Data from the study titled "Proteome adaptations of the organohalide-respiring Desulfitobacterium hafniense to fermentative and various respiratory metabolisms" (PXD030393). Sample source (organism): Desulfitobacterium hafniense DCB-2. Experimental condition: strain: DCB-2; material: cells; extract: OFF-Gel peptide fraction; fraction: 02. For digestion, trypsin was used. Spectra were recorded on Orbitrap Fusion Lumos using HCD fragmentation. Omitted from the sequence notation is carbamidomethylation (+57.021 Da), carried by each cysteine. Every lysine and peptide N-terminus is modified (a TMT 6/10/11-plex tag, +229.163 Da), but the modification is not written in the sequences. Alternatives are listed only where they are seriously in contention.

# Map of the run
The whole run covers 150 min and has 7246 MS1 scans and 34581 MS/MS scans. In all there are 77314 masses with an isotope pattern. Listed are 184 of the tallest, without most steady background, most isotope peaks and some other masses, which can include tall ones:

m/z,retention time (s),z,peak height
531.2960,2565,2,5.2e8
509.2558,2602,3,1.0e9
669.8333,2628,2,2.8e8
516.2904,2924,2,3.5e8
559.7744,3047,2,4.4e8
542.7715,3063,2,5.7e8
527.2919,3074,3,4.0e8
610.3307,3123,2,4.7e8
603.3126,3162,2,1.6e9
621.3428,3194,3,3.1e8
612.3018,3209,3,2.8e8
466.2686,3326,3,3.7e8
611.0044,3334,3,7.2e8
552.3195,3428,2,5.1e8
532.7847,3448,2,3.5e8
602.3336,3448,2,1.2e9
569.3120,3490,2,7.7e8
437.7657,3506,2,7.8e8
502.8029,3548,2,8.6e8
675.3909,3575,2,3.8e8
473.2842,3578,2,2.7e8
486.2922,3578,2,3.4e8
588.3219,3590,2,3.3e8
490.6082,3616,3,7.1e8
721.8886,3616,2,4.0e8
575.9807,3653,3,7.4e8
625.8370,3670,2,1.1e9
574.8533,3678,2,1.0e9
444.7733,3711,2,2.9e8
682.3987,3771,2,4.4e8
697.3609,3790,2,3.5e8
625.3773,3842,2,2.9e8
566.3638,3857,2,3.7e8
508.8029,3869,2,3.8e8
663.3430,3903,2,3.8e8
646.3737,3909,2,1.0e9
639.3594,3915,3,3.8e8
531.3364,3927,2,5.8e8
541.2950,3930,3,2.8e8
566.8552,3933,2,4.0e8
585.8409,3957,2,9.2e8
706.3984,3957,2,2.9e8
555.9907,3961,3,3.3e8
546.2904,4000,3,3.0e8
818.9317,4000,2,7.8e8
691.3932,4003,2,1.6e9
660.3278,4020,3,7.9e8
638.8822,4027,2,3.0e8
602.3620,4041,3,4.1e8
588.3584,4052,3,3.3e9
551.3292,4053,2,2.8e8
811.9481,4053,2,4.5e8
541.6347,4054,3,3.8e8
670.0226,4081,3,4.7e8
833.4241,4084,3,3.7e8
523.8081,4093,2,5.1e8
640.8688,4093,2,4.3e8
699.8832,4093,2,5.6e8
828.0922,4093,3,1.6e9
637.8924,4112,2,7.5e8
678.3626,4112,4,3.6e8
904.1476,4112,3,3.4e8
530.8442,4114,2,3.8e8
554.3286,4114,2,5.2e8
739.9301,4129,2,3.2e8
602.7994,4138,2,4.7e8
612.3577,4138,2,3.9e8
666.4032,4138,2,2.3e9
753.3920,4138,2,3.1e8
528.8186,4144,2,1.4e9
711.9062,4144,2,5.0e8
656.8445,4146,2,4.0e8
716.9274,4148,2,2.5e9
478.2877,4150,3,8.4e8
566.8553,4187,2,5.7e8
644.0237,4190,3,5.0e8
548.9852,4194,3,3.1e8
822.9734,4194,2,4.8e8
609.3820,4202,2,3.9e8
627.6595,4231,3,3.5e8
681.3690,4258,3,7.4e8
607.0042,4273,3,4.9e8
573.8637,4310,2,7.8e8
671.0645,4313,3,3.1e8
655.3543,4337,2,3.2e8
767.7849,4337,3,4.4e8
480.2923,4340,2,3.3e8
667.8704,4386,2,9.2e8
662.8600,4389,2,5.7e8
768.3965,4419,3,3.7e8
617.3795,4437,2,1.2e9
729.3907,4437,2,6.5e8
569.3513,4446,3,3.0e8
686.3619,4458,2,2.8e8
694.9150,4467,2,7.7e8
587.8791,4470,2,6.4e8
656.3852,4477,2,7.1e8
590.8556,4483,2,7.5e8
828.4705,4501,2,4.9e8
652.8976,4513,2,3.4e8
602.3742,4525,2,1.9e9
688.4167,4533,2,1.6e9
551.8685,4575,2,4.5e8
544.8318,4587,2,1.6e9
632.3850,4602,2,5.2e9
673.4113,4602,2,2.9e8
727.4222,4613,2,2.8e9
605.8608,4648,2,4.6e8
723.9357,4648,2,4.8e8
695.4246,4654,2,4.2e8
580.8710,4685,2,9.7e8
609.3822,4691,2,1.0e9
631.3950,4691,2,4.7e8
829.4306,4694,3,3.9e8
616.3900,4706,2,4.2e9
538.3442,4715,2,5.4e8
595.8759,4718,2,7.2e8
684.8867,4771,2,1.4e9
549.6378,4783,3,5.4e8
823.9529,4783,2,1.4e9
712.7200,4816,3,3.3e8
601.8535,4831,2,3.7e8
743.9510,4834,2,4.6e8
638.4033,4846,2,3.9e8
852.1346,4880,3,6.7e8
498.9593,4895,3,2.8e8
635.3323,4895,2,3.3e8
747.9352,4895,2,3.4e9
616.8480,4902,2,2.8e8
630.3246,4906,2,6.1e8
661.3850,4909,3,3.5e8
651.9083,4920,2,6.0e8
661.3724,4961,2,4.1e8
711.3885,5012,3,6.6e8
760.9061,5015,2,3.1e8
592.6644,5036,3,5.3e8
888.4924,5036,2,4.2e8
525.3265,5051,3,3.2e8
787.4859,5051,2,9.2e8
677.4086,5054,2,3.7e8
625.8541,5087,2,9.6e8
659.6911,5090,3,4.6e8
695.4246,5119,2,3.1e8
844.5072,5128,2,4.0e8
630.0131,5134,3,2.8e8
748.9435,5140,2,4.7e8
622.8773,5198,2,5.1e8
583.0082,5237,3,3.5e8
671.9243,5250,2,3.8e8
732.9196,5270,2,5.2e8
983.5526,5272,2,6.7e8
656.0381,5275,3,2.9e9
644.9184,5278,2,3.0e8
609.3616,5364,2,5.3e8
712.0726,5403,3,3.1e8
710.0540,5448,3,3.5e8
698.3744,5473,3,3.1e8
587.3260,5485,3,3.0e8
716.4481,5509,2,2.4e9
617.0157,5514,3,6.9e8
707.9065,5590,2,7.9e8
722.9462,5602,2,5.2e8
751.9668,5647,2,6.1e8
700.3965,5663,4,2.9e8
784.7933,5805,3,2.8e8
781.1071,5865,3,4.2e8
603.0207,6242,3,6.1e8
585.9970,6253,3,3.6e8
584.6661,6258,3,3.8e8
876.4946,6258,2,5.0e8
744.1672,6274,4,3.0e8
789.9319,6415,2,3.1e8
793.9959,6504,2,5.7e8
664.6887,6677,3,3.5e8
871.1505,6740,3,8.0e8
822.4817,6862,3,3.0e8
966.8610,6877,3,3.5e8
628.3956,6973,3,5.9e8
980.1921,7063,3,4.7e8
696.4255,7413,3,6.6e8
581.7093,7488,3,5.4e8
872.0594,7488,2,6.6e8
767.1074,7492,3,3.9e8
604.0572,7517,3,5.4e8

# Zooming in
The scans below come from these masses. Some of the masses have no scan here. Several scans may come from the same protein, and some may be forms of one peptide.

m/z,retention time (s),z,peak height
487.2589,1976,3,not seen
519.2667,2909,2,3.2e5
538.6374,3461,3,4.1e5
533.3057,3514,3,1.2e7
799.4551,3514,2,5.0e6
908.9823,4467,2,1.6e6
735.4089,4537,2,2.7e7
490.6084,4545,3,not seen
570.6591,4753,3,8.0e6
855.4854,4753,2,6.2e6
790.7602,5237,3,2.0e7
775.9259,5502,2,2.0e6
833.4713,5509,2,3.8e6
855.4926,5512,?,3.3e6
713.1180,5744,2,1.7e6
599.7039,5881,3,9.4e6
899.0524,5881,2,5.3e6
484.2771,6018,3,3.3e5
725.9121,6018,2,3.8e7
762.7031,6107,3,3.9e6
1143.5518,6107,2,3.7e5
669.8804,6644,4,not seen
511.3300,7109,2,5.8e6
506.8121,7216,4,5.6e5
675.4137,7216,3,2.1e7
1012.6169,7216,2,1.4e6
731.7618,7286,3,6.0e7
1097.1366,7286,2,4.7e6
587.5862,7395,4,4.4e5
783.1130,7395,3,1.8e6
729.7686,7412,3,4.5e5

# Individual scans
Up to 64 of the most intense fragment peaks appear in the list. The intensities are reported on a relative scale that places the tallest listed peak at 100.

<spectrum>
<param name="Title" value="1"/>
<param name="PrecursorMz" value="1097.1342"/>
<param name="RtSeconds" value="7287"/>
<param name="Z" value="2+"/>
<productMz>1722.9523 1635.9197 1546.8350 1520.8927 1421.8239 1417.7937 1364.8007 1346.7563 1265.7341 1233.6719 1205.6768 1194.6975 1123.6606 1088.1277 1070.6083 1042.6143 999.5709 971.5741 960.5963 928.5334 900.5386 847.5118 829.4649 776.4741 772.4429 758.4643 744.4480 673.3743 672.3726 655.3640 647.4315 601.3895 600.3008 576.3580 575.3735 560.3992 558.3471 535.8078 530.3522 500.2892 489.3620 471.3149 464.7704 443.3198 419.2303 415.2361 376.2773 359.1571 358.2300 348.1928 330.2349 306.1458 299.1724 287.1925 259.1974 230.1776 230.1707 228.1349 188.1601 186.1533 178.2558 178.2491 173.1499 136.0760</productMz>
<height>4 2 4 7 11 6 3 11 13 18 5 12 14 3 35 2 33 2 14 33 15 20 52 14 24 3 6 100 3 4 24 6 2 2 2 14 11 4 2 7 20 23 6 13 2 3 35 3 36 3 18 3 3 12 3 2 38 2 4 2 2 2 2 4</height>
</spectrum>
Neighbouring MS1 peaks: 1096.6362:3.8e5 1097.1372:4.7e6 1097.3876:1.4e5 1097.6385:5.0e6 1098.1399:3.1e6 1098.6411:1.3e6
Labelled peaks: y1+ +K 376.2773, y2+ +L 489.3620, y3+ +A 560.3992, y4+ +S 647.4315, y5+ +E 776.4741, y6+ +A 847.5118, y7+ +L 960.5963, y8+ +Y 1123.6606, y9+ +A 1194.6975, y10+ +A 1265.7341, y11+ +V 1364.8007, y12+ +G 1421.8239, y13+ +V 1520.8927, y14+ +D 1635.9197, y15+ +S 1722.9523, b1+ +G 287.1925, b2+ +A 358.2300, b3+ +I 471.3149, b4+ +S 558.3471, b5+ +D 673.3743, b6+ +V 772.4429, b7+ +G 829.4649, b8+ +V 928.5334, b9+ +A 999.5709, b10+ +A 1070.6083, b11+ +Y 1233.6719, b12+ +L 1346.7563, b13+ +A 1417.7937, b14+ +E 1546.8350, y5-H2O+ 758.4643, b5-H2O+ 655.3640, a1+ 259.1974, a2+ 330.2349, a3+ 443.3198, a4+ 530.3522, a6+ 744.4480, a8+ 900.5386, a9+ 971.5741, a10+ 1042.6143, a11+ 1205.6768, prec-H2O++ 1088.1277, GVA internal 228.1349, GVAA internal 299.1724, AAY internal 306.1458, AYL internal 348.1928, SDVG internal 359.1571, AAYL internal 419.2303, imm. Y 136.0760, tag ion 230.1707
Top hit: GAISDVGVAAYLAESALK
Confidence in the match: very strong

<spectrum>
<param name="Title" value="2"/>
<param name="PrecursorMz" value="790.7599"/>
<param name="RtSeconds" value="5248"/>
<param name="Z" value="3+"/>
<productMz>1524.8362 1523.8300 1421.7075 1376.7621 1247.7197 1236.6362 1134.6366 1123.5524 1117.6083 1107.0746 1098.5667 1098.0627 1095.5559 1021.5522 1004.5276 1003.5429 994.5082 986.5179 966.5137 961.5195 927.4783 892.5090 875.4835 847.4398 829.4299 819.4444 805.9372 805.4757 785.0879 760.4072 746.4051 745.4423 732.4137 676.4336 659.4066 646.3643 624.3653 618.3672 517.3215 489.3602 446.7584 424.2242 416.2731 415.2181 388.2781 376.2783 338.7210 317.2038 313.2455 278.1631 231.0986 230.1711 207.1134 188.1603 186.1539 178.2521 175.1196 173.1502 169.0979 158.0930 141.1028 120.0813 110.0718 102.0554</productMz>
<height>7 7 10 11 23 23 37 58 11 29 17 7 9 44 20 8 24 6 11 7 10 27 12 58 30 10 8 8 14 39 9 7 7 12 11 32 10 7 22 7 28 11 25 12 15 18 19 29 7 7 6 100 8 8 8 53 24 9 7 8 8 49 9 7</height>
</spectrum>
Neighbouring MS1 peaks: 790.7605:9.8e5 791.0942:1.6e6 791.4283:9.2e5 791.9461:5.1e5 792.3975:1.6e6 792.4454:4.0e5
Labelled peaks: y1+ +R 175.1196, y4+ +SGK 676.4336, y4++ 338.7210, y5+ +E 805.4757, y6+ +S 892.5090, y6++ 446.7584, y7+ +E 1021.5522, y8+ +I 1134.6366, y9+ +L 1247.7197, y9++ 624.3653, y10+ +E 1376.7621, y11+ +F 1523.8300, y12++ +S 805.9372, y14++ +EN 927.4783, b1+ +S 317.2038, b2+ +V 416.2731, b3+ +T 517.3215, b4+ +E 646.3643, b5+ +N 760.4072, b6+ +S 847.4398, b7+ +F 994.5082, b8+ +E 1123.5524, b9+ +L 1236.6362, y1-NH3+ 158.0930, y4-NH3+ 659.4066, y6-NH3+ 875.4835, y7-H2O+ 1003.5429, y7-NH3+ 1004.5276, y8-NH3+ 1117.6083, b6-H2O+ 829.4299, a2+ 388.2781, a4+ 618.3672, a5+ 732.4137, a6+ 819.4444, a7+ 966.5137, a8+ 1095.5559, prec-NH3+++ 785.0879, TE internal 231.0986, imm. E 102.0554, imm. F 120.0813, tag ion 230.1711, y11+ 13C 1524.8362
Top hit: SVTENSFELIESESGKR
Confidence in the match: very strong

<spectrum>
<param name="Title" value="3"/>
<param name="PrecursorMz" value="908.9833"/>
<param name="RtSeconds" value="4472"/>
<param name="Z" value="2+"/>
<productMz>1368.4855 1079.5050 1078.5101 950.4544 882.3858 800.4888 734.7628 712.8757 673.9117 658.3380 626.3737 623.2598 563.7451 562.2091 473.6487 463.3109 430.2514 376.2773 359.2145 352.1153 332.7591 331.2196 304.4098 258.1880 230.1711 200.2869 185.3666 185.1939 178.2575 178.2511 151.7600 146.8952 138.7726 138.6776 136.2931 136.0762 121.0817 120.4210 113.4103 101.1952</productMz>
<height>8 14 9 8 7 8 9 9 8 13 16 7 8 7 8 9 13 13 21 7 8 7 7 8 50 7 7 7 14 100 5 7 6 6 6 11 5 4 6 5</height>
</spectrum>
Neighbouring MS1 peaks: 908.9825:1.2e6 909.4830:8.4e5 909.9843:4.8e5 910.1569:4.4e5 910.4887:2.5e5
Labelled peaks: y1+ +K 376.2773, y2+ +S 463.3109, y3+ +Y 626.3737, b1+ +E 359.2145, b2+ +A 430.2514, b4+ +NN 658.3380, b7+ +YQE 1078.5101, a1+ 331.2196, imm. Y 136.0762, tag ion 230.1711
Top hit: EANNYQELYSK
Confidence in the match: very strong

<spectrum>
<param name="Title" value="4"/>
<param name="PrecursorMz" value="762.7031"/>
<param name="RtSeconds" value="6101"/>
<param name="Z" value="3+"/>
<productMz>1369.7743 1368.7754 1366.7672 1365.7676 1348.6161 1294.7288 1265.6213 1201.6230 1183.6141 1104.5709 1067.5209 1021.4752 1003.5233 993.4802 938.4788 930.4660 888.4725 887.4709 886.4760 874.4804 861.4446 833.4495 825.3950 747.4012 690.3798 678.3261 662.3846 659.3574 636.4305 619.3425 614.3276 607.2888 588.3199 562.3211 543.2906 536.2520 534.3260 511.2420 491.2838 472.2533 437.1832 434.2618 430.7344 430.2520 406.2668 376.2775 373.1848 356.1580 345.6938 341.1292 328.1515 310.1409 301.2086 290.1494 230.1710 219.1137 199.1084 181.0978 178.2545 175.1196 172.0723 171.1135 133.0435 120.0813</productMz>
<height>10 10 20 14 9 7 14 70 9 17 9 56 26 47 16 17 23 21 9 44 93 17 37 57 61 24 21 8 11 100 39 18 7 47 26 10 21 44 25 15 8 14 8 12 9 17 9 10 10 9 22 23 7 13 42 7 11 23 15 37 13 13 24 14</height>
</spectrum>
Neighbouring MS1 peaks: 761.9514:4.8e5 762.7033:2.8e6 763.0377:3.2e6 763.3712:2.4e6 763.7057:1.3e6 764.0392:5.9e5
Labelled peaks: y1+ +R 175.1196, y2+ +D 290.1494, y3+ +M[+15.9949] 437.1832, y4+ +V 536.2520, y5+ +A 607.2888, y6+ +A 678.3261, y7+ +F 825.3950, y8+ +I 938.4788, y9+ +E 1067.5209, y11+ +PT 1265.6213, b2+ +GF 434.2618, b3+ +G 491.2838, b4+ +A 562.3211, b5+ +G 619.3425, b6+ +A 690.3798, b7+ +G 747.4012, b8+ +N 861.4446, b9+ +C 1021.4752, b12+ +PTE 1348.6161, y3-CH4SO+ 373.1848, y4-CH4SO+ 472.2533, y5-CH4SO+ 543.2906, y6-CH4SO+ 614.3276, y8-CH4SO+ 874.4804, y9-CH4SO+ 1003.5233, y10-CH4SO+ 1104.5709, y11-CH4SO+ 1201.6230, a2+ 406.2668, a4+ 534.3260, a6+ 662.3846, a8+ 833.4495, a9+ 993.4802, AV internal 171.1135, GN internal 172.0723, PT-H2O internal 181.0978, PT internal 199.1084, FA internal 219.1137, PTE-H2O internal 310.1409, PTE internal 328.1515, imm. F 120.0813, imm. C(cam) 133.0435, tag ion 230.1710
Top hit: GFGAGAGNCPTEIFAAVM[+15.9949]DR
Confidence in the match: very strong

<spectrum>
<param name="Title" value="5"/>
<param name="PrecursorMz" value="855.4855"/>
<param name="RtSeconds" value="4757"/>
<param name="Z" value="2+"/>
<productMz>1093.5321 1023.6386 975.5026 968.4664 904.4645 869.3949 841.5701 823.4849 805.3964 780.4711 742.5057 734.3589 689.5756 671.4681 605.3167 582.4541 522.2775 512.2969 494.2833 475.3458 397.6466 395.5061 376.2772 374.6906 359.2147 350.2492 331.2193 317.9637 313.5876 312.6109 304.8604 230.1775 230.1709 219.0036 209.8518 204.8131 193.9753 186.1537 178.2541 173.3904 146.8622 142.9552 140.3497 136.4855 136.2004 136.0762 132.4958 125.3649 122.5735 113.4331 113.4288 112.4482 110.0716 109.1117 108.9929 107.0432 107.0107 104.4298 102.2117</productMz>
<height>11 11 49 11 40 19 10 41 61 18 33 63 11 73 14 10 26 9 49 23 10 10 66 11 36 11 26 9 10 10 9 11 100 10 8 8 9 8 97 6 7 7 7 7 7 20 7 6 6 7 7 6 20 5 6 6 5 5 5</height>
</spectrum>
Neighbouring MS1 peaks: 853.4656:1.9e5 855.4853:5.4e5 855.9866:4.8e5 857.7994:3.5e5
Labelled peaks: y1+ +K 376.2772, y2+ +V 475.3458, y4+ +PV 671.4681, y5+ +A 742.5057, y6+ +V 841.5701, b1+ +E 359.2147, b2+ +Y 522.2775, b5+ +M[+15.9949]EA 869.3949, b6+ +V 968.4664, y8-H2O+ 1023.6386, b3-CH4SO+ 605.3167, b4-CH4SO+ 734.3589, b5-CH4SO+ 805.3964, b6-CH4SO+ 904.4645, b7-CH4SO+ 975.5026, a1+ 331.2193, a2+ 494.2833, prec-CH4SO++ 823.4849, imm. Y 136.0762, tag ion 230.1709
Top hit: EYM[+15.9949]EAVAPVVK
Confidence in the match: very strong

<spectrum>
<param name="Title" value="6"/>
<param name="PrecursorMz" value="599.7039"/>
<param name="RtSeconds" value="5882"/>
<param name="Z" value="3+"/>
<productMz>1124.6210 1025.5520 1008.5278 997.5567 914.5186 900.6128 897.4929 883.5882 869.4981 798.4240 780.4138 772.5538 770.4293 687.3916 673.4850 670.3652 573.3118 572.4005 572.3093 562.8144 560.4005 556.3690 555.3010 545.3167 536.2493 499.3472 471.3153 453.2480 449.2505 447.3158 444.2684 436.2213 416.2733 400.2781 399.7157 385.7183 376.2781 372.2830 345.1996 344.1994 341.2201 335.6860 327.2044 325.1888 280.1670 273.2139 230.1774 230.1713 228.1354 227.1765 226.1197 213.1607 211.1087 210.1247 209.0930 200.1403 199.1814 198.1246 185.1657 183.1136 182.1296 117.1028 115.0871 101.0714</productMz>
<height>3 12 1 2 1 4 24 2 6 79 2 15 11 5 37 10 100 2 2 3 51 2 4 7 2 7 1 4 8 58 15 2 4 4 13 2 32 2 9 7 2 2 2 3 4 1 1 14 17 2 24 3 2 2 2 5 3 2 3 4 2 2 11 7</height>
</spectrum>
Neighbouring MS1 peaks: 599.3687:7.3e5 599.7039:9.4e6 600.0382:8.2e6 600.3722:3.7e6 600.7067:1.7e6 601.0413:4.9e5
Labelled peaks: y1+ +K 376.2781, y2+ +A 447.3158, y3+ +L 560.4005, y4+ +I 673.4850, y5+ +V 772.5538, y6+ +Q 900.6128, b1+ +D 345.1996, b2+ +V 444.2684, b3+ +E 573.3118, b4+ +P 670.3652, b5+ +Q 798.4240, b6+ +V 897.4929, b7+ +Q 1025.5520, b8+ +V 1124.6210, y6-NH3+ 883.5882, b3-H2O+ 555.3010, b5-H2O+ 780.4138, b7-NH3+ 1008.5278, a2+ 416.2733, a3+ 545.3167, a5+ 770.4293, a6+ 869.4981, a7+ 997.5567, VI-CO internal 185.1657, PQ-CO internal 198.1246, IL-CO internal 199.1814, QV-CO internal 200.1403, VI internal 213.1607, PQ internal 226.1197, IL internal 227.1765, QV internal 228.1354, PQV internal 325.1888, VQV internal 327.2044, QVI internal 341.2201, PQVQ internal 453.2480, imm. Q 101.0714, tag ion 230.1713
Top hit: DVEPQVQVILAK
Confidence in the match: very strong

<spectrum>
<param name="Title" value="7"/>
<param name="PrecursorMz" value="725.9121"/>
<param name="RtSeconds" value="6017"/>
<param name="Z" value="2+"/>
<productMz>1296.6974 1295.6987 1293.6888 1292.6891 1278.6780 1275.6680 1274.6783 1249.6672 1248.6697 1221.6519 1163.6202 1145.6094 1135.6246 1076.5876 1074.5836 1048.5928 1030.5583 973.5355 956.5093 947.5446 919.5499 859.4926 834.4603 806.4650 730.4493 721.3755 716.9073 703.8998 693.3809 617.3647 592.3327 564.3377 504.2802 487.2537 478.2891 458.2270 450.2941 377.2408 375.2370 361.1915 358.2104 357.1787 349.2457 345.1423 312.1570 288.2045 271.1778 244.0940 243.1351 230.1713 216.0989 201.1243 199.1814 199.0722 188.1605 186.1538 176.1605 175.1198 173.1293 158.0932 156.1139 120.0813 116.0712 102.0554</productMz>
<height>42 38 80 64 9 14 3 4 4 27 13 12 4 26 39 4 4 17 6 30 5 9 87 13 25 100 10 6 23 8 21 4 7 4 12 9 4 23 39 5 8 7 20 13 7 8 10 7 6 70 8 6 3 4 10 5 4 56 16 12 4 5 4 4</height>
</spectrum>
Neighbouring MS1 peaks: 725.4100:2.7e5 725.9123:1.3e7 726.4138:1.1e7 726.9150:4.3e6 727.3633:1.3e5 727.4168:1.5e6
Labelled peaks: y1+ +R 175.1198, y2+ +I 288.2045, y3+ +S 375.2370, y4+ +E 504.2802, y5+ +I 617.3647, y6+ +L 730.4493, y7+ +E 859.4926, y8+ +N 973.5355, y9+ +T 1074.5836, b1+ +F 377.2408, b2+ +T 478.2891, b3+ +N 592.3327, b4+ +E 721.3755, b5+ +L 834.4603, b6+ +I 947.5446, b7+ +E 1076.5876, b8+ +S 1163.6202, y1-NH3+ 158.0932, y2-NH3+ 271.1778, y3-NH3+ 358.2104, y4-NH3+ 487.2537, y8-NH3+ 956.5093, b8-H2O+ 1145.6094, a1+ 349.2457, a2+ 450.2941, a3+ 564.3377, a4+ 693.3809, a5+ 806.4650, a6+ 919.5499, a7+ 1048.5928, a8+ 1135.6246, prec-H2O++ 716.9073, SI-CO internal 173.1293, SI internal 201.1243, TN internal 216.0989, EL internal 243.1351, NE internal 244.0940, TNE internal 345.1423, NEL internal 357.1787, TNEL internal 458.2270, imm. E 102.0554, imm. F 120.0813, tag ion 230.1713
Top hit: FTNELIESIR
Confidence in the match: very strong

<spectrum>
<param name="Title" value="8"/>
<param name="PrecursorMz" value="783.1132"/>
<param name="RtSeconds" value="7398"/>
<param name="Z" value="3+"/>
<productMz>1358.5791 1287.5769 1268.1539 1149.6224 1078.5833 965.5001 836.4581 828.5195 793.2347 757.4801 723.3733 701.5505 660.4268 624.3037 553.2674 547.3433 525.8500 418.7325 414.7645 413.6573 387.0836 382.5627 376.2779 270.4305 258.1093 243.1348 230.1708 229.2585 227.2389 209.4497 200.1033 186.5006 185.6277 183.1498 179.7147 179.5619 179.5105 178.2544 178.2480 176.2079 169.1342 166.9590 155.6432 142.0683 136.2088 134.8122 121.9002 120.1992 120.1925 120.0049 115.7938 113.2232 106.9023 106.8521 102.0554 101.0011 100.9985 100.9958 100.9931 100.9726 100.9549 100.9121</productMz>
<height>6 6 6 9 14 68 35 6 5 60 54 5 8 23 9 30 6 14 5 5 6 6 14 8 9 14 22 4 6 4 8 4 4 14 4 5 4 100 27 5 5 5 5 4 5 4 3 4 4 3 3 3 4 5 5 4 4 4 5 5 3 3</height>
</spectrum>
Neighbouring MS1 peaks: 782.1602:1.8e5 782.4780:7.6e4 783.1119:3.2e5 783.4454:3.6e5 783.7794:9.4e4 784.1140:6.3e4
Labelled peaks: y1+ +K 376.2779, y3+ +GN 547.3433, y4+ +I 660.4268, y5+ +P 757.4801, y6+ +A 828.5195, y6++ 414.7645, b2+ +CY 553.2674, b3+ +A 624.3037, b4+ +V 723.3733, b5+ +L 836.4581, b6+ +E 965.5001, b7+ +L 1078.5833, b8+ +A 1149.6224, AQ internal 200.1033, LE internal 243.1348, QE internal 258.1093, imm. E 102.0554, tag ion 230.1708
Top hit: CYAVLELAQELAPIGNK
Confidence in the match: very strong

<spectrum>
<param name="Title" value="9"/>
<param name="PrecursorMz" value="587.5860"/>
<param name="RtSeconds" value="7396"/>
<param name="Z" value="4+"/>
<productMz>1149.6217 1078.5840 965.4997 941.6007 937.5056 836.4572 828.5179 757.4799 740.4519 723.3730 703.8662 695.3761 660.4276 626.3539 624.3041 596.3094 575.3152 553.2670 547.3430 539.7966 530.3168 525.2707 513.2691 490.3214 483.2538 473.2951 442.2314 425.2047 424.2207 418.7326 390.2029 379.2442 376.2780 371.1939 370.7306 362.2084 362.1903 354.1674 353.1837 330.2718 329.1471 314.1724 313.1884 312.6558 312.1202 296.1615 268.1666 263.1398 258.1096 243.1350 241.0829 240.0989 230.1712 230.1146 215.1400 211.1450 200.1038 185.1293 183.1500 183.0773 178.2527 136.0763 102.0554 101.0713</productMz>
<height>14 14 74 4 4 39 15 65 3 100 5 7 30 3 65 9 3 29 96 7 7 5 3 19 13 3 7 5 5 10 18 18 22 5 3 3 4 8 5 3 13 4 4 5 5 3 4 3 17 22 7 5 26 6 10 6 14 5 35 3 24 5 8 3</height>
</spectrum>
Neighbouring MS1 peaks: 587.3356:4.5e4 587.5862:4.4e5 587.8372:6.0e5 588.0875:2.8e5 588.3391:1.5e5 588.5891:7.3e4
The same neutral mass as scan 8, in a different charge state and at about the same time. Recurring here: scan 8's b6+, b7+, b8+, y1+, y3+, y4+, y5+ and y6+.
Labelled peaks: y1+ +K 376.2780, y2+ +N 490.3214, y3+ +G 547.3430, y4+ +I 660.4276, y5+ +P 757.4799, y5++ 379.2442, y6+ +A 828.5179, y7+ +L 941.6007, b1+ +C 390.2029, b2+ +Y 553.2670, b3+ +A 624.3041, b4+ +V 723.3730, b5+ +L 836.4572, b6+ +E 965.4997, b7+ +L 1078.5840, b8+ +A 1149.6217, y2-NH3+ 473.2951, y3-NH3+ 530.3168, y5-NH3+ 740.4519, y5-NH3++ 370.7306, a1+ 362.2084, a2+ 525.2707, a3+ 596.3094, a4+ 695.3761, a6+ 937.5056, PI-CO internal 183.1500, LA internal 185.1293, AQ internal 200.1038, PI internal 211.1450, LE-CO internal 215.1400, QE-CO internal 230.1146, QE-H2O internal 240.0989, LE internal 243.1350, QE internal 258.1096, PIG internal 268.1666, ELA-H2O internal 296.1615, LAQ internal 313.1884, ELA internal 314.1724, AQE internal 329.1471, QEL-H2O internal 353.1837, QEL internal 371.1939, ELAQ internal 442.2314, imm. Q 101.0713, imm. E 102.0554, imm. Y 136.0763, tag ion 230.1712
Top hit: CYAVLELAQELAPIGNK
Confidence in the match: very strong

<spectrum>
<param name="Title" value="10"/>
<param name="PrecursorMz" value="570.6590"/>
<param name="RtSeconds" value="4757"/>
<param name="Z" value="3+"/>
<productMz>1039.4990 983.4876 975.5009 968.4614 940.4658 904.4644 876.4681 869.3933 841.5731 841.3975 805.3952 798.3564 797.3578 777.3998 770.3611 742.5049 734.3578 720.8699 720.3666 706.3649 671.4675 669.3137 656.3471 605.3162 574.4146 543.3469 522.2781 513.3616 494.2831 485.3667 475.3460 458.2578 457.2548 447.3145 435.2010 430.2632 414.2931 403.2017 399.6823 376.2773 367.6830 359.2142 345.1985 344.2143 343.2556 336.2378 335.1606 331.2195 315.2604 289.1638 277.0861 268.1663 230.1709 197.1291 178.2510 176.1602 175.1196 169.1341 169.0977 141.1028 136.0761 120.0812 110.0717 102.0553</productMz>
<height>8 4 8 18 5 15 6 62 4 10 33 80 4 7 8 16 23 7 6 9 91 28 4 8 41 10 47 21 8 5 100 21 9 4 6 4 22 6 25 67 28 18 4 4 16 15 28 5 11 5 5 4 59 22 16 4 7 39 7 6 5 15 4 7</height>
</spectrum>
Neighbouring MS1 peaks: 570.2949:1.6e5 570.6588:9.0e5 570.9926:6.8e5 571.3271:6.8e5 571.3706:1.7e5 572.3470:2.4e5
Same neutral mass as scan 5, at another charge and at about the same time. Recurring here: that scan's b2+, b5+, b6+, y1+, y2+, y4+, y5+ and y6+.
Labelled peaks: y1+ +K 376.2773, y2+ +V 475.3460, y3+ +V 574.4146, y4+ +P 671.4675, y4++ 336.2378, y5+ +A 742.5049, y6+ +V 841.5731, b1+ +E 359.2142, b2+ +Y 522.2781, b3+ +M[+15.9949] 669.3137, b4+ +E 798.3564, b5+ +A 869.3933, b6+ +V 968.4614, b7+ +A 1039.4990, b3-CH4SO+ 605.3162, b4-CH4SO+ 734.3578, b5-CH4SO+ 805.3952, b6-CH4SO+ 904.4644, b7-CH4SO+ 975.5009, a1+ 331.2195, a2+ 494.2831, a4+ 770.3611, a5+ 841.3975, a6+ 940.4658, AP-CO internal 141.1028, AP internal 169.0977, PV-CO internal 169.1341, PV internal 197.1291, VAP internal 268.1663, M[+15.9949]E internal 277.0861, imm. E 102.0553, imm. Y 136.0761, tag ion 230.1709
Top hit: EYM[+15.9949]EAVAPVVK
Confidence in the match: very strong

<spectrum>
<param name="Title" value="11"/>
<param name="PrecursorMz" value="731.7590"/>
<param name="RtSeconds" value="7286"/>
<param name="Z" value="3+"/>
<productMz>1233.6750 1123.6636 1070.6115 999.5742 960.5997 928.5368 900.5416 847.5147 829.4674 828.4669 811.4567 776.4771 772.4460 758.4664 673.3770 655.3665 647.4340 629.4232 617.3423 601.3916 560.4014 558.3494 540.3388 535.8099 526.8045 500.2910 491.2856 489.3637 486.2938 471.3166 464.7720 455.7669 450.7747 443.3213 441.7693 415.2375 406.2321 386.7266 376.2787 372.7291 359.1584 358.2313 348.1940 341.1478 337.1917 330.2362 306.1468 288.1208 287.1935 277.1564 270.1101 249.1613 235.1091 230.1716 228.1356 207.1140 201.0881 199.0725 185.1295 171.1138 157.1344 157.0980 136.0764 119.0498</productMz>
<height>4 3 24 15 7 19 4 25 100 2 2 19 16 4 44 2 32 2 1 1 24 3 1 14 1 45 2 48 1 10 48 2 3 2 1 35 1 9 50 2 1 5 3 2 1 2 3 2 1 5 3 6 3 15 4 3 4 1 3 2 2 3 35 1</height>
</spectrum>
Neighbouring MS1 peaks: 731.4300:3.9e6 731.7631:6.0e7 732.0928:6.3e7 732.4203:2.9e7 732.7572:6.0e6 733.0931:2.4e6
Same neutral mass as scan 1, in a different charge state and at about the same time. The peaks in common include that scan's y1+, y2+, y3+, y4+, y5+, y6+, y7+ and y8+.
Labelled peaks: y1+ +K 376.2787, y2+ +L 489.3637, y3+ +A 560.4014, y4+ +S 647.4340, y5+ +E 776.4771, y6+ +A 847.5147, y7+ +L 960.5997, y8+ +Y 1123.6636, b1+ +G 287.1935, b2+ +A 358.2313, b3+ +I 471.3166, b4+ +S 558.3494, b5+ +D 673.3770, b6+ +V 772.4460, b7+ +G 829.4674, b8+ +V 928.5368, b9+ +A 999.5742, b10+ +A 1070.6115, b11+ +Y 1233.6750, y4-H2O+ 629.4232, y5-H2O+ 758.4664, b4-H2O+ 540.3388, b5-H2O+ 655.3665, b7-H2O+ 811.4567, a2+ 330.2362, a3+ 443.3213, a8+ 900.5416, VG internal 157.0980, AI-CO internal 157.1344, VA internal 171.1138, AI internal 185.1295, AE internal 201.0881, AY-CO internal 207.1140, GVA internal 228.1356, AY internal 235.1091, YL-CO internal 249.1613, AES-H2O internal 270.1101, YL internal 277.1564, AES internal 288.1208, AAY internal 306.1468, AYL internal 348.1940, SDVG internal 359.1584, imm. Y 136.0764, tag ion 230.1716
Top hit: GAISDVGVAAYLAESALK
Confidence in the match: very strong

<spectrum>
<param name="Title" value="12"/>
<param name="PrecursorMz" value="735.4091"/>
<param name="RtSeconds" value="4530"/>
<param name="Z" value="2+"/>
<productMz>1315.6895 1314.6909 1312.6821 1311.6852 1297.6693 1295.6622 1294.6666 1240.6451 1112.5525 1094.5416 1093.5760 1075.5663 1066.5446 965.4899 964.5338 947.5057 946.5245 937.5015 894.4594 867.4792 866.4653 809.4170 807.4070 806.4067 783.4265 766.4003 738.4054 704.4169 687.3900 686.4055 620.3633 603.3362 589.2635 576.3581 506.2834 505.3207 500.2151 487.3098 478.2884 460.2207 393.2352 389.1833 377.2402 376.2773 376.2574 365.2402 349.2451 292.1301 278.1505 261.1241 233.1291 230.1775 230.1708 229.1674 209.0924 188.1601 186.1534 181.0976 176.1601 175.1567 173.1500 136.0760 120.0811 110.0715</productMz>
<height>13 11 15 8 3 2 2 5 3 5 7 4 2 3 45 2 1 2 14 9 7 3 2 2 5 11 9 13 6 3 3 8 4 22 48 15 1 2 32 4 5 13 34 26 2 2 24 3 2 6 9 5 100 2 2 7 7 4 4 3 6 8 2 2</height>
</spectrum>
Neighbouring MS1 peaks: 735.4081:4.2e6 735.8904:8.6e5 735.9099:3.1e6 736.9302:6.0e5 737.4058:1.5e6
Labelled peaks: y1+ +K 376.2773, y2+ +E 505.3207, y3+ +A 576.3581, y4+ +Q 704.4169, y5+ +Y 867.4792, y6+ +P 964.5338, y7+ +E 1093.5760, b1+ +F 377.2402, b2+ +E 506.2834, b3+ +P 603.3362, b4+ +Y 766.4003, b5+ +Q 894.4594, b6+ +A 965.4899, b7+ +E 1094.5416, y2-H2O+ 487.3098, y4-H2O+ 686.4055, y4-NH3+ 687.3900, y6-H2O+ 946.5245, y6-NH3+ 947.5057, y7-H2O+ 1075.5663, a1+ 349.2451, a2+ 478.2884, a4+ 738.4054, a5+ 866.4653, a6+ 937.5015, a7+ 1066.5446, PY-CO internal 233.1291, PY internal 261.1241, YQ internal 292.1301, PYQ internal 389.1833, PYQA internal 460.2207, PYQAE internal 589.2635, imm. F 120.0811, imm. Y 136.0760, tag ion 230.1708
Top hit: FEPYQAEK
Confidence in the match: very strong

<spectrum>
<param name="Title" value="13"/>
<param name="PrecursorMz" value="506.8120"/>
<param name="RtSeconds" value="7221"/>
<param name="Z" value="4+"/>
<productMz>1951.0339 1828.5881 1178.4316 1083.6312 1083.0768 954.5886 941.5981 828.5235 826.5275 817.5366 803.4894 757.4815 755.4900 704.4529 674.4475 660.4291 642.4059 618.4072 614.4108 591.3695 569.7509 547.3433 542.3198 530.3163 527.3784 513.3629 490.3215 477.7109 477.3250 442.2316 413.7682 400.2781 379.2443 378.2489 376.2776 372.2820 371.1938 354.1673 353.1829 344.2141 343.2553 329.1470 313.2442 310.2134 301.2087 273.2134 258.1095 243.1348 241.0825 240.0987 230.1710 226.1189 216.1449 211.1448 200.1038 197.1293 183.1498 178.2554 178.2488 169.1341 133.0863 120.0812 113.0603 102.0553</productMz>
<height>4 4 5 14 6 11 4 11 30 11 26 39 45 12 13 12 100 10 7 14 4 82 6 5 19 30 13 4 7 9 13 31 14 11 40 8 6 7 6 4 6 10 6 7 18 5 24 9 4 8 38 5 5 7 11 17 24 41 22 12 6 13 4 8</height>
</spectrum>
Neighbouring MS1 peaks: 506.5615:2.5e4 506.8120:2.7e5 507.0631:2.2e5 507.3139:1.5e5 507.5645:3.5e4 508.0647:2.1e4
Against scan 9, this peptide measures about 323.10 Da lighter. The peaks in common include scan 9's y1+, y2+, y3+, y4+, y5+, y5++, y6+ and y7+. Moved by the same mass: scan 9's b3+ to 301.2087 (b1+ here), b4+ to 400.2781 (b2+ here), b5+ to 513.3629 (b3+ here), b6+ to 642.4059 (b4+ here), b7+ to 755.4900 (b5+ here).
Labelled peaks: y1+ +K 376.2776, y2+ +N 490.3215, y3+ +G 547.3433, y4+ +I 660.4291, y5+ +P 757.4815, y5++ 379.2443, y6+ +A 828.5235, y7+ +L 941.5981, b1+ +A 301.2087, b2+ +V 400.2781, b3+ +L 513.3629, b4+ +E 642.4059, b5+ +L 755.4900, b6+ +A 826.5275, b7+ +Q 954.5886, b8+ +E 1083.6312, y3-NH3+ 530.3163, a1+ 273.2134, a2+ 372.2820, a4+ 614.4108, PI-CO internal 183.1498, AQ internal 200.1038, PI internal 211.1448, QE-H2O internal 240.0987, LE internal 243.1348, QE internal 258.1095, AQE internal 329.1470, QEL-H2O internal 353.1829, QEL internal 371.1938, ELAQ internal 442.2316, imm. E 102.0553, tag ion 230.1710
Top hit: AVLELAQELAPIGNK
Confidence in the match: very strong

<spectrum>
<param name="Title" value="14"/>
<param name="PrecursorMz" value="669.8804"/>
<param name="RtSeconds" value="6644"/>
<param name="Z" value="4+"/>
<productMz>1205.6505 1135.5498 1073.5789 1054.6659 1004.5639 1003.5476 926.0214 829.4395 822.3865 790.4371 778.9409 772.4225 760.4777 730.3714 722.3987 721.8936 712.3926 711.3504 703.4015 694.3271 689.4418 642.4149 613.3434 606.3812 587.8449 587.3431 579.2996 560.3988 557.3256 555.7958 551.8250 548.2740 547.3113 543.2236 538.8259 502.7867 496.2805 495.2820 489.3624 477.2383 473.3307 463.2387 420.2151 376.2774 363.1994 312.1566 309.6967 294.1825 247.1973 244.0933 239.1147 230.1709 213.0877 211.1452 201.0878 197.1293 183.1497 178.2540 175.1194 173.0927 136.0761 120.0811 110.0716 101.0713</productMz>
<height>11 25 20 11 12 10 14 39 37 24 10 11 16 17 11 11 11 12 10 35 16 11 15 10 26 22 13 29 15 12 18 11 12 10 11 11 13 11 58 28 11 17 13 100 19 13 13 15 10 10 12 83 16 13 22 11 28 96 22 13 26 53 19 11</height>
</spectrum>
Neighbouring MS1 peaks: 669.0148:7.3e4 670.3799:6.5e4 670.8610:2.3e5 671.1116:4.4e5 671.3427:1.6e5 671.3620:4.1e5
Labelled peaks: y1+ +K 376.2774, y2+ +L 489.3624, y3+ +A 560.3988, y4+ +E 689.4418, y5+ +A 760.4777, b3+ +VM[+15.9949]A 547.3113, b5+ +VG 703.4015, b6+ +S 790.4371, b8+ +LT 1004.5639, b10+ +SN 1205.6505, b6-H2O+ 772.4225, b9-H2O+ 1073.5789, tag ion 230.1709
Top hit: VM[+15.9949]AVGSLTSNPITVETAAEALK
Confidence in the match: strong

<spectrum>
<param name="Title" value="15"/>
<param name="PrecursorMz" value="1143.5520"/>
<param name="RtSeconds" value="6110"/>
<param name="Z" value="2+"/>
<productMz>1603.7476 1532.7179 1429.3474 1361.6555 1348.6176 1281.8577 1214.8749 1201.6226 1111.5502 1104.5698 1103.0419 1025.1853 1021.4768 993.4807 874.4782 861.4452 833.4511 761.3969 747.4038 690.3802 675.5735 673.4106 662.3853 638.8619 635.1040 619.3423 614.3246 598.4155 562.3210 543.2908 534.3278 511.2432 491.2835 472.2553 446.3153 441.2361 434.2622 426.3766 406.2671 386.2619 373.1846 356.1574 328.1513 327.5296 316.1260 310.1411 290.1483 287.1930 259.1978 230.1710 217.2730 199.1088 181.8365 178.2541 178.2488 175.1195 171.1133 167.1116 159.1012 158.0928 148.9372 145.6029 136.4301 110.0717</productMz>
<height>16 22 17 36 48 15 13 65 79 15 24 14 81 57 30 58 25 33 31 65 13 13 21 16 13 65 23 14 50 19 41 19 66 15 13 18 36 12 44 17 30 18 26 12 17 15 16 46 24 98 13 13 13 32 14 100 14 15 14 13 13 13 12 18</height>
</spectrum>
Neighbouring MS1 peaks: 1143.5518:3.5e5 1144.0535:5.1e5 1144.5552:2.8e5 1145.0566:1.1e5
Same neutral mass as scan 4, at another charge and at about the same time. The peaks in common include that scan's b5+, b6+, b7+, b8+, b9+, b12+, y1+ and y2+.
Labelled peaks: y1+ +R 175.1195, y2+ +D 290.1483, b1+ +G 287.1930, b2+ +F 434.2622, b3+ +G 491.2835, b4+ +A 562.3210, b5+ +G 619.3423, b6+ +A 690.3802, b7+ +G 747.4038, b8+ +N 861.4452, b9+ +C 1021.4768, b12+ +PTE 1348.6176, y1-NH3+ 158.0928, y3-CH4SO+ 373.1846, y4-CH4SO+ 472.2553, y5-CH4SO+ 543.2908, y6-CH4SO+ 614.3246, y7-CH4SO+ 761.3969, y8-CH4SO+ 874.4782, y10-CH4SO+ 1104.5698, y11-CH4SO+ 1201.6226, y12-CH4SO+ 1361.6555, y14-CH4SO+ 1532.7179, a1+ 259.1978, a2+ 406.2671, a4+ 534.3278, a6+ 662.3853, a8+ 833.4511, a9+ 993.4807, prec-CH4SO++ 1111.5502, PTE-H2O internal 310.1411, PTE internal 328.1513, PTEI internal 441.2361, tag ion 230.1710
Top hit: GFGAGAGNCPTEIFAAVM[+15.9949]DR
Confidence in the match: very strong

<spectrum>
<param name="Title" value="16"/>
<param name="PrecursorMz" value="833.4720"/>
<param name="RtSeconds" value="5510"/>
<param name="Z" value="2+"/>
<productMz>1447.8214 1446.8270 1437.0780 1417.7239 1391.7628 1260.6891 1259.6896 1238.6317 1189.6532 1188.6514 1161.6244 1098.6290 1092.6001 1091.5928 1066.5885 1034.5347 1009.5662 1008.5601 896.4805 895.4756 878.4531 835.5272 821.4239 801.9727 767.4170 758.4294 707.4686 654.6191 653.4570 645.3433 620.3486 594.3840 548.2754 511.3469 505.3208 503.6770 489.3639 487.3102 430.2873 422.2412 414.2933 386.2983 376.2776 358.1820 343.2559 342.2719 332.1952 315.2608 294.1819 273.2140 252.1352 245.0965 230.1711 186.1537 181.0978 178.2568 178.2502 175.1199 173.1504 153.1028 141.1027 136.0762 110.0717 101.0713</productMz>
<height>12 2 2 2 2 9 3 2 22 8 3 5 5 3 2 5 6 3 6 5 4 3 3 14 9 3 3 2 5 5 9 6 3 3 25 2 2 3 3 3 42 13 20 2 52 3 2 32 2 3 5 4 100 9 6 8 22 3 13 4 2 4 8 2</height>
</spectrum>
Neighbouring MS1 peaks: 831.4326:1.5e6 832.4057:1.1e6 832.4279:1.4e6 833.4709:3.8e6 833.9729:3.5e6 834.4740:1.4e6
Labelled peaks: y1+ +K 376.2776, y2+ +E 505.3208, y3+ +D 620.3486, y4+ +F 767.4170, y5+ +Q 895.4756, y6+ +I 1008.5601, b1+ +L 343.2559, b2+ +A 414.2933, b3+ +P 511.3469, b8+ 1161.6244, y2-H2O+ 487.3102, y5-NH3+ 878.4531, y7-CH4SO+ 1091.5928, y8-CH4SO+ 1188.6514, y9-CH4SO+ 1259.6896, b4-CH4SO+ 594.3840, b5-CH4SO+ 707.4686, b6-CH4SO+ 835.5272, a1+ 315.2608, a2+ 386.2983, PM[+15.9949]I internal 358.1820, imm. Q 101.0713, tag ion 230.1711
Top hit: LAPM[+15.9949]IQFDEK
Confidence in the match: very strong

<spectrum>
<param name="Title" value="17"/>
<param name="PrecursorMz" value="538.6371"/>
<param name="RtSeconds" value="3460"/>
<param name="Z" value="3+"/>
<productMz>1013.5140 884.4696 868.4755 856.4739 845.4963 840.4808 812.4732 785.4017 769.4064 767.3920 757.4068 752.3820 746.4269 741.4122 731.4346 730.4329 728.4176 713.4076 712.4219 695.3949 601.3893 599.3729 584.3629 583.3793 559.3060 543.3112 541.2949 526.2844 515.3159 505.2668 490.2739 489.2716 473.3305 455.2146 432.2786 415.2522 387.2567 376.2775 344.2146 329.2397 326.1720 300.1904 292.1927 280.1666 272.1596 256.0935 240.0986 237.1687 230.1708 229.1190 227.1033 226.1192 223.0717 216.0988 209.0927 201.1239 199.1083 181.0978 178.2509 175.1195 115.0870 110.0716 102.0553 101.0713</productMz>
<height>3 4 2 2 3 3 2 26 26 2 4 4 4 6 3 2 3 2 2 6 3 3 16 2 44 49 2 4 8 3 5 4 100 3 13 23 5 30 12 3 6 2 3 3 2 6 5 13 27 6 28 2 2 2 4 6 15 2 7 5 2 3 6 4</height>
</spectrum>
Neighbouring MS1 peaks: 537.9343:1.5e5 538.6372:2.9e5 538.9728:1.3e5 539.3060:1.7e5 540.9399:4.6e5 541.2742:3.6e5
Labelled peaks: y1+ +K 376.2775, y2+ +P 473.3305, y2++ 237.1687, y3+ +Q 601.3893, y4+ +E 730.4329, b1+ +N 344.2146, b2+ +A 415.2522, b3+ +Q 543.3112, b5+ +P[+15.9949]E 785.4017, b6+ +V 884.4696, b7+ +E 1013.5140, y3-H2O+ 583.3793, y3-NH3+ 584.3629, y4-H2O+ 712.4219, y4-NH3+ 713.4076, y5-NH3+ 812.4732, b3-NH3+ 526.2844, b5-H2O+ 767.3920, a2+ 387.2567, a3+ 515.3159, a5+ 757.4068, a6+ 856.4739, EV-CO internal 201.1239, QP internal 226.1192, EV internal 229.1190, imm. Q 101.0713, imm. E 102.0553, tag ion 230.1708
Top hit: NAQP[+15.9949]EVEQPK
Confidence in the match: moderate

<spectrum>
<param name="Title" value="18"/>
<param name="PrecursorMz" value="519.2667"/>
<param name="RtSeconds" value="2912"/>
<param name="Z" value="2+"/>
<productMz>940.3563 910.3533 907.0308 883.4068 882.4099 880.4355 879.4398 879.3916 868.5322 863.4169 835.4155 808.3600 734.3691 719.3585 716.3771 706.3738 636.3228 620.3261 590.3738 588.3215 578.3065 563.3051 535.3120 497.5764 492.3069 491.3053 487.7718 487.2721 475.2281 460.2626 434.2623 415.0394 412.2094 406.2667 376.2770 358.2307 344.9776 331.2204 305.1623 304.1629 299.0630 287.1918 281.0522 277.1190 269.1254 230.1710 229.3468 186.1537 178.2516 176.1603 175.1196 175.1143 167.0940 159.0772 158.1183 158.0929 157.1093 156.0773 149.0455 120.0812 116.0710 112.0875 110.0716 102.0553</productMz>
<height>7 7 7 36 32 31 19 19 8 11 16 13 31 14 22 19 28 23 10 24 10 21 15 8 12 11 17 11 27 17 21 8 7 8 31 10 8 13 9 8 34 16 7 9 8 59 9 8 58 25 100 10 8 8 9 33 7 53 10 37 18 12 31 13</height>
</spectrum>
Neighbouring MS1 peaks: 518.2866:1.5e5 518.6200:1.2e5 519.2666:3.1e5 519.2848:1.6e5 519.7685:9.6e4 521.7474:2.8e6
Labelled peaks: y1+ +R 175.1196, y2+ +E 304.1629, y4+ +GN 475.2281, b1+ +G 287.1918, b2+ +F 434.2623, b3+ +E 563.3051, b4+ +G 620.3261, b5+ +N 734.3691, b6+ +E 863.4169, y1-H2O+ 157.1093, y1-NH3+ 158.0929, a2+ 406.2667, a3+ 535.3120, a5+ 706.3738, a6+ 835.4155, imm. E 102.0553, imm. R-NH3 112.0875, imm. F 120.0812, tag ion 230.1710
Top hit: GFEGNER
Confidence in the match: very strong

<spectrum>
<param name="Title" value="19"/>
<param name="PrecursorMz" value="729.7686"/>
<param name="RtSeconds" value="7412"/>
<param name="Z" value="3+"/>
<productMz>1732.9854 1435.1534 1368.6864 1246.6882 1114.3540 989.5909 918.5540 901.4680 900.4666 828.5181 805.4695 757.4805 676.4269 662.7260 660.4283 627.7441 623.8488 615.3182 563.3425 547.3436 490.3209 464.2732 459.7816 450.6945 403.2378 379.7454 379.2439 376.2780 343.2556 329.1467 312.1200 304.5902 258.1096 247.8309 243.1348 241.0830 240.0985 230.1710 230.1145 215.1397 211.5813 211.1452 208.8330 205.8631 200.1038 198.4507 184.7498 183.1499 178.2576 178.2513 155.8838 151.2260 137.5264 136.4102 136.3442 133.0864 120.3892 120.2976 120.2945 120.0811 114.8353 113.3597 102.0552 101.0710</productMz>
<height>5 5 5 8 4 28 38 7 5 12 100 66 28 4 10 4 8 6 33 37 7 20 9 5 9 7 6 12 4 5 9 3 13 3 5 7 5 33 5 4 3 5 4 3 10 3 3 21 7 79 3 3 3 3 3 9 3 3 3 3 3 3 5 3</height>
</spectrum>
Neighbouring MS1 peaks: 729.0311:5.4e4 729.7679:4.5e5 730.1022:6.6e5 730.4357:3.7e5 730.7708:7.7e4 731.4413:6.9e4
Compared with scan 9, the neutral mass is about 160.03 Da lighter. The peaks in common include that scan's y1+, y2+, y3+, y4+, y5+, y5++ and y6+. Moved by the same mass: scan 9's b3+ to 464.2732 (b2+ here), b4+ to 563.3425 (b3+ here), b5+ to 676.4269 (b4+ here), b6+ to 805.4695 (b5+ here), b7+ to 918.5540 (b6+ here).
Labelled peaks: y1+ +K 376.2780, y2+ +N 490.3209, y3+ +G 547.3436, y4+ +I 660.4283, y5+ +P 757.4805, y5++ 379.2439, y6+ +A 828.5181, b2+ +YA 464.2732, b3+ +V 563.3425, b4+ +L 676.4269, b5+ +E 805.4695, b6+ +L 918.5540, b7+ +A 989.5909, b9+ +QE 1246.6882, PI-CO internal 183.1499, AQ internal 200.1038, PI internal 211.1452, LE-CO internal 215.1397, QE-CO internal 230.1145, QE-H2O internal 240.0985, LE internal 243.1348, QE internal 258.1096, AQE internal 329.1467, imm. Q 101.0710, imm. E 102.0552, tag ion 230.1710
Top hit: YAVLELAQELAPIGNK
Confidence in the match: very strong

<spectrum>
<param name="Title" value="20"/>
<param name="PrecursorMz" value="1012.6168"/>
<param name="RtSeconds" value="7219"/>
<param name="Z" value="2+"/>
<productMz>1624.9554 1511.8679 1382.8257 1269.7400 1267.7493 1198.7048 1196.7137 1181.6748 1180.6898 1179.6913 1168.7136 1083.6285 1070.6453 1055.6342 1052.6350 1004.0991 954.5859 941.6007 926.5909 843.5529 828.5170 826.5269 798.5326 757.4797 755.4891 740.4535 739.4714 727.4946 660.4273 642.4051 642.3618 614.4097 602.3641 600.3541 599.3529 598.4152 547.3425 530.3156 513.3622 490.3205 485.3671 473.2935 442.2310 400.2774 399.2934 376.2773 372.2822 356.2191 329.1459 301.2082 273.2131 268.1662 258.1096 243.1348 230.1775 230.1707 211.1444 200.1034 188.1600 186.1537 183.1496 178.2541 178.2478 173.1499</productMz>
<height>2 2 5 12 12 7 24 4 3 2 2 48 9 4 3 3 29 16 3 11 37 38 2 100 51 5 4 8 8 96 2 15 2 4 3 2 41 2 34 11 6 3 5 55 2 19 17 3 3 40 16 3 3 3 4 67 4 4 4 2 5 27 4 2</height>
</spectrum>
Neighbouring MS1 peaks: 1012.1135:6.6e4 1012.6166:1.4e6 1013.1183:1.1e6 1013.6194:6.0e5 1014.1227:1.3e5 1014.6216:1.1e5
Same neutral mass as scan 13, at another charge and at about the same time. Shared peaks include that scan's b8+, y1+, y2+, y3+, y4+, y5+, y6+ and y7+.
Labelled peaks: y1+ +K 376.2773, y2+ +N 490.3205, y3+ +G 547.3425, y4+ +I 660.4273, y5+ +P 757.4797, y6+ +A 828.5170, y7+ +L 941.6007, y8+ +E 1070.6453, y9+ +Q 1198.7048, y10+ +A 1269.7400, y11+ +L 1382.8257, y12+ +E 1511.8679, y13+ +L 1624.9554, b1+ +A 301.2082, b2+ +V 400.2774, b3+ +L 513.3622, b4+ +E 642.4051, b5+ +L 755.4891, b6+ +A 826.5269, b7+ +Q 954.5859, b8+ +E 1083.6285, b9+ +L 1196.7137, b10+ +A 1267.7493, y2-NH3+ 473.2935, y3-NH3+ 530.3156, y5-NH3+ 740.4535, y8-H2O+ 1052.6350, y9-H2O+ 1180.6898, y9-NH3+ 1181.6748, b9-NH3+ 1179.6913, a1+ 273.2131, a2+ 372.2822, a3+ 485.3671, a4+ 614.4097, a5+ 727.4946, a6+ 798.5326, a7+ 926.5909, a8+ 1055.6342, a9+ 1168.7136, prec-NH3++ 1004.0991, PI-CO internal 183.1496, AQ internal 200.1034, PI internal 211.1444, LE internal 243.1348, QE internal 258.1096, PIG internal 268.1662, AQE internal 329.1459, LEL internal 356.2191, ELAQ internal 442.2310, tag ion 230.1707
Top hit: AVLELAQELAPIGNK
Confidence in the match: very strong

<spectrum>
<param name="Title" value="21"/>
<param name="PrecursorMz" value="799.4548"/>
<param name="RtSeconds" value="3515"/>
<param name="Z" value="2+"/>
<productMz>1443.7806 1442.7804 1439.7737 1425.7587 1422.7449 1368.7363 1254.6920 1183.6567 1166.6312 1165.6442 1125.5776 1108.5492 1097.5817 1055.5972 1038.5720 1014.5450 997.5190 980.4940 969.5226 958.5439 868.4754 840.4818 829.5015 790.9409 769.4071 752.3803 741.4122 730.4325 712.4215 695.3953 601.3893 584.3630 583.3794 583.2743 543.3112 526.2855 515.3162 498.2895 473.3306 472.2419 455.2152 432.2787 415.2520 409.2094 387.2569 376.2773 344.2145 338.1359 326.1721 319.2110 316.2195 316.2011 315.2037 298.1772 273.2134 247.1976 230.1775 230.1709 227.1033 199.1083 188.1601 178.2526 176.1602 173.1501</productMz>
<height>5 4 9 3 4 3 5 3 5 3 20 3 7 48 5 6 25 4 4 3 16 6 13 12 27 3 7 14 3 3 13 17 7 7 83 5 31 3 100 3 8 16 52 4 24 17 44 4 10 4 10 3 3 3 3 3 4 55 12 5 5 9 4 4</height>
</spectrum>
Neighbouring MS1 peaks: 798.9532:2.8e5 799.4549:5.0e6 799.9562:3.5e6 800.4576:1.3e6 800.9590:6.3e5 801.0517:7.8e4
Labelled peaks: y1+ +K 376.2773, y2+ +P 473.3306, y3+ +Q 601.3893, y4+ +E 730.4325, y5+ +V 829.5015, y6+ +E 958.5439, y7+ +P 1055.5972, y8+ +Q 1183.6567, y9+ +A 1254.6920, b1+ +N 344.2145, b2+ +A 415.2520, b3+ +Q 543.3112, b5+ +PE 769.4071, b6+ +V 868.4754, b7+ +E 997.5190, b8+ +Q 1125.5776, y3-H2O+ 583.3794, y3-NH3+ 584.3630, y4-H2O+ 712.4215, y7-NH3+ 1038.5720, y8-H2O+ 1165.6442, y8-NH3+ 1166.6312, b3-NH3+ 526.2855, b5-NH3+ 752.3803, b7-NH3+ 980.4940, b8-NH3+ 1108.5492, a1+ 316.2195, a2+ 387.2569, a3+ 515.3162, a5+ 741.4122, a6+ 840.4818, a7+ 969.5226, a8+ 1097.5817, prec-NH3++ 790.9409, PE-CO internal 199.1083, PE internal 227.1033, PEV internal 326.1721, PEVE internal 455.2152, PEVEQ internal 583.2743, tag ion 230.1709
Top hit: NAQPEVEQPK
Confidence in the match: very strong

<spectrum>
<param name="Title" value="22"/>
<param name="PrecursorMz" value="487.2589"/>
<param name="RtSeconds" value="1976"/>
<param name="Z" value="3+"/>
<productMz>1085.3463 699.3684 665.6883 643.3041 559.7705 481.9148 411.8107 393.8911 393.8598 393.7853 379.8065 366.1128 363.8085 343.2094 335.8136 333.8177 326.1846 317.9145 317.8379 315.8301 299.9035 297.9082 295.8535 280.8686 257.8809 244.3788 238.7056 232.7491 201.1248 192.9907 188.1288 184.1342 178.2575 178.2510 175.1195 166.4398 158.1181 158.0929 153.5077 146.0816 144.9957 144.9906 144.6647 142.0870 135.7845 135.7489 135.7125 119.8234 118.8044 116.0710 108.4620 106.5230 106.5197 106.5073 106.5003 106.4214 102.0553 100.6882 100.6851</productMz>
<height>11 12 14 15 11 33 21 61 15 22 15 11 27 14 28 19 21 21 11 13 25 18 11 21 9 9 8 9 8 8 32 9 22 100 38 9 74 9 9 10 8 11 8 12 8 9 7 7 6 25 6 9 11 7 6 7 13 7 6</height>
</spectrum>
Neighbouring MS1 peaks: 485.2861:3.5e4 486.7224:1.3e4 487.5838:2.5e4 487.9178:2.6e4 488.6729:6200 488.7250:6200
Labelled peaks: -
Top hit: no peptide assigned

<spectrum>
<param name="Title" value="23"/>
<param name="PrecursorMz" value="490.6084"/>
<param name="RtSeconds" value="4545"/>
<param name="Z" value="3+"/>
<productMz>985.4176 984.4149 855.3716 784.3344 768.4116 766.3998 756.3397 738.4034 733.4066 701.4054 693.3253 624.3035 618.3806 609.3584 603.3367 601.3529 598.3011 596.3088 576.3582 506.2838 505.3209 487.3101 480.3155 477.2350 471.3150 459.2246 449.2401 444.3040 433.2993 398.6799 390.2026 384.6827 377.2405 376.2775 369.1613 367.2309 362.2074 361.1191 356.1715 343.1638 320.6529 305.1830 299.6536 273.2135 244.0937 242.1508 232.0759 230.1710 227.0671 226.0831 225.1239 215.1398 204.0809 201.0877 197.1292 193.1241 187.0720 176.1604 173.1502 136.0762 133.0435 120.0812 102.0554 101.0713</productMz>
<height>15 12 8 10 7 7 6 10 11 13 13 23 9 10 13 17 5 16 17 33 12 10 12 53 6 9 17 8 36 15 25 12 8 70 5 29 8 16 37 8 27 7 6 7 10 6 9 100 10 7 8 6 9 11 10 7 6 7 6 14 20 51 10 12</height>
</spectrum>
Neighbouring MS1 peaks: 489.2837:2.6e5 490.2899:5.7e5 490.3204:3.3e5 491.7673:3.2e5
Same neutral mass as scan 12, in a different charge state and at about the same time. The peaks in common include that scan's b1+, b2+, b3+, b4+, y1+, y2+ and y3+.
Labelled peaks: y1+ +K 376.2775, y2+ +E 505.3209, y3+ +A 576.3582, b1+ +F 377.2405, b2+ +E 506.2838, b3+ +P 603.3367, b4+ +Y 766.3998, y2-H2O+ 487.3101, a4+ 738.4034, imm. Q 101.0713, imm. E 102.0554, imm. F 120.0812, imm. Y 136.0762, tag ion 230.1710
Top hit: FEPYQAEK
Confidence in the match: very strong

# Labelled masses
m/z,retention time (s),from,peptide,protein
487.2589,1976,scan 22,unassigned,-
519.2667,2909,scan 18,GFEGNER,O-antigen polymerase (B8FWI1)
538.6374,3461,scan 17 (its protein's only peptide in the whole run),NAQP[+15.9949]EVEQPK (uncertain),"Uncharacterized protein (B8FVA2), if the peptide is right (rests on one peptide)"
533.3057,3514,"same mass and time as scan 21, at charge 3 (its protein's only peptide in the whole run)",NAQPEVEQPK,Uncharacterized protein (B8FVA2) (rests on one peptide)
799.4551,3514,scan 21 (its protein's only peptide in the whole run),NAQPEVEQPK,Uncharacterized protein (B8FVA2) (rests on one peptide)
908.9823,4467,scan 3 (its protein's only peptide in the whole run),EANNYQELYSK,REase associating with pPIWI RE domain-containing protein (B8FVS4) (rests on one peptide)
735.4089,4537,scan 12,FEPYQAEK,Carboxyl-terminal protease (B8FVN0)
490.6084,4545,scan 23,FEPYQAEK,Carboxyl-terminal protease (B8FVN0)
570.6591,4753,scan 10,EYM[+15.9949]EAVAPVVK,Dhaf_1245
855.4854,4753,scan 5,EYM[+15.9949]EAVAPVVK,Dhaf_1245
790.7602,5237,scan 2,SVTENSFELIESESGKR,Carboxyl-terminal protease (B8FVN0)
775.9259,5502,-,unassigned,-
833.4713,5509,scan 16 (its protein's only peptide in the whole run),LAPM[+15.9949]IQFDEK,Probable membrane transporter protein (B8G1D0) (rests on one peptide)
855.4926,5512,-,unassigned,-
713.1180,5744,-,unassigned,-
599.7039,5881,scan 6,DVEPQVQVILAK,Formiminotransferase-cyclodeaminase (B8FQ52)
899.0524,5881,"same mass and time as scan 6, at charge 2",DVEPQVQVILAK,Formiminotransferase-cyclodeaminase (B8FQ52)
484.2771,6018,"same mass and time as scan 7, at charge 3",FTNELIESIR,dnaA
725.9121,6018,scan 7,FTNELIESIR,dnaA
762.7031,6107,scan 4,GFGAGAGNCPTEIFAAVM[+15.9949]DR,Dhaf_1245
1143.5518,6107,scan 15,GFGAGAGNCPTEIFAAVM[+15.9949]DR,Dhaf_1245
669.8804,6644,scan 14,VM[+15.9949]AVGSLTSNPITVETAAEALK,dnaA
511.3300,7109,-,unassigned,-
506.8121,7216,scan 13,AVLELAQELAPIGNK,Formiminotransferase-cyclodeaminase (B8FQ52)
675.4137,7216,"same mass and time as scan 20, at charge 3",AVLELAQELAPIGNK,Formiminotransferase-cyclodeaminase (B8FQ52)
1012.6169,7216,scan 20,AVLELAQELAPIGNK,Formiminotransferase-cyclodeaminase (B8FQ52)
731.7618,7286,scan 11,GAISDVGVAAYLAESALK,Formiminotransferase-cyclodeaminase (B8FQ52)
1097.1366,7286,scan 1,GAISDVGVAAYLAESALK,Formiminotransferase-cyclodeaminase (B8FQ52)
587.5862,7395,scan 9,CYAVLELAQELAPIGNK,Formiminotransferase-cyclodeaminase (B8FQ52)
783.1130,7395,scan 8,CYAVLELAQELAPIGNK,Formiminotransferase-cyclodeaminase (B8FQ52)
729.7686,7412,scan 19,YAVLELAQELAPIGNK,Formiminotransferase-cyclodeaminase (B8FQ52)

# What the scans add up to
- Scans 1, 6, 8, 9, 11, 13, 19 and 20: 5 peptides of Formiminotransferase-cyclodeaminase (Dhaf_3495, B8FQ52). These scans cover residues 57-68 and 129-163 of its 211 residues.
- Scans 2, 12 and 23: 2 peptides of Carboxyl-terminal protease (Dhaf_4427, B8FVN0). These scans cover residues 267-274 and 481-497 of its 554 residues.
- Scans 4, 5, 10 and 15: 2 peptides of 4-hydroxy-2-oxovalerate aldolase (Dhaf_1245, B8G187). These scans cover residues 66-76 and 222-241 of its 333 residues.
- Scans 7 and 14: 2 peptides of Chromosomal replication initiator protein DnaA (dnaA, B8FXW6). These scans cover residues 186-195 and 323-344 of its 449 residues.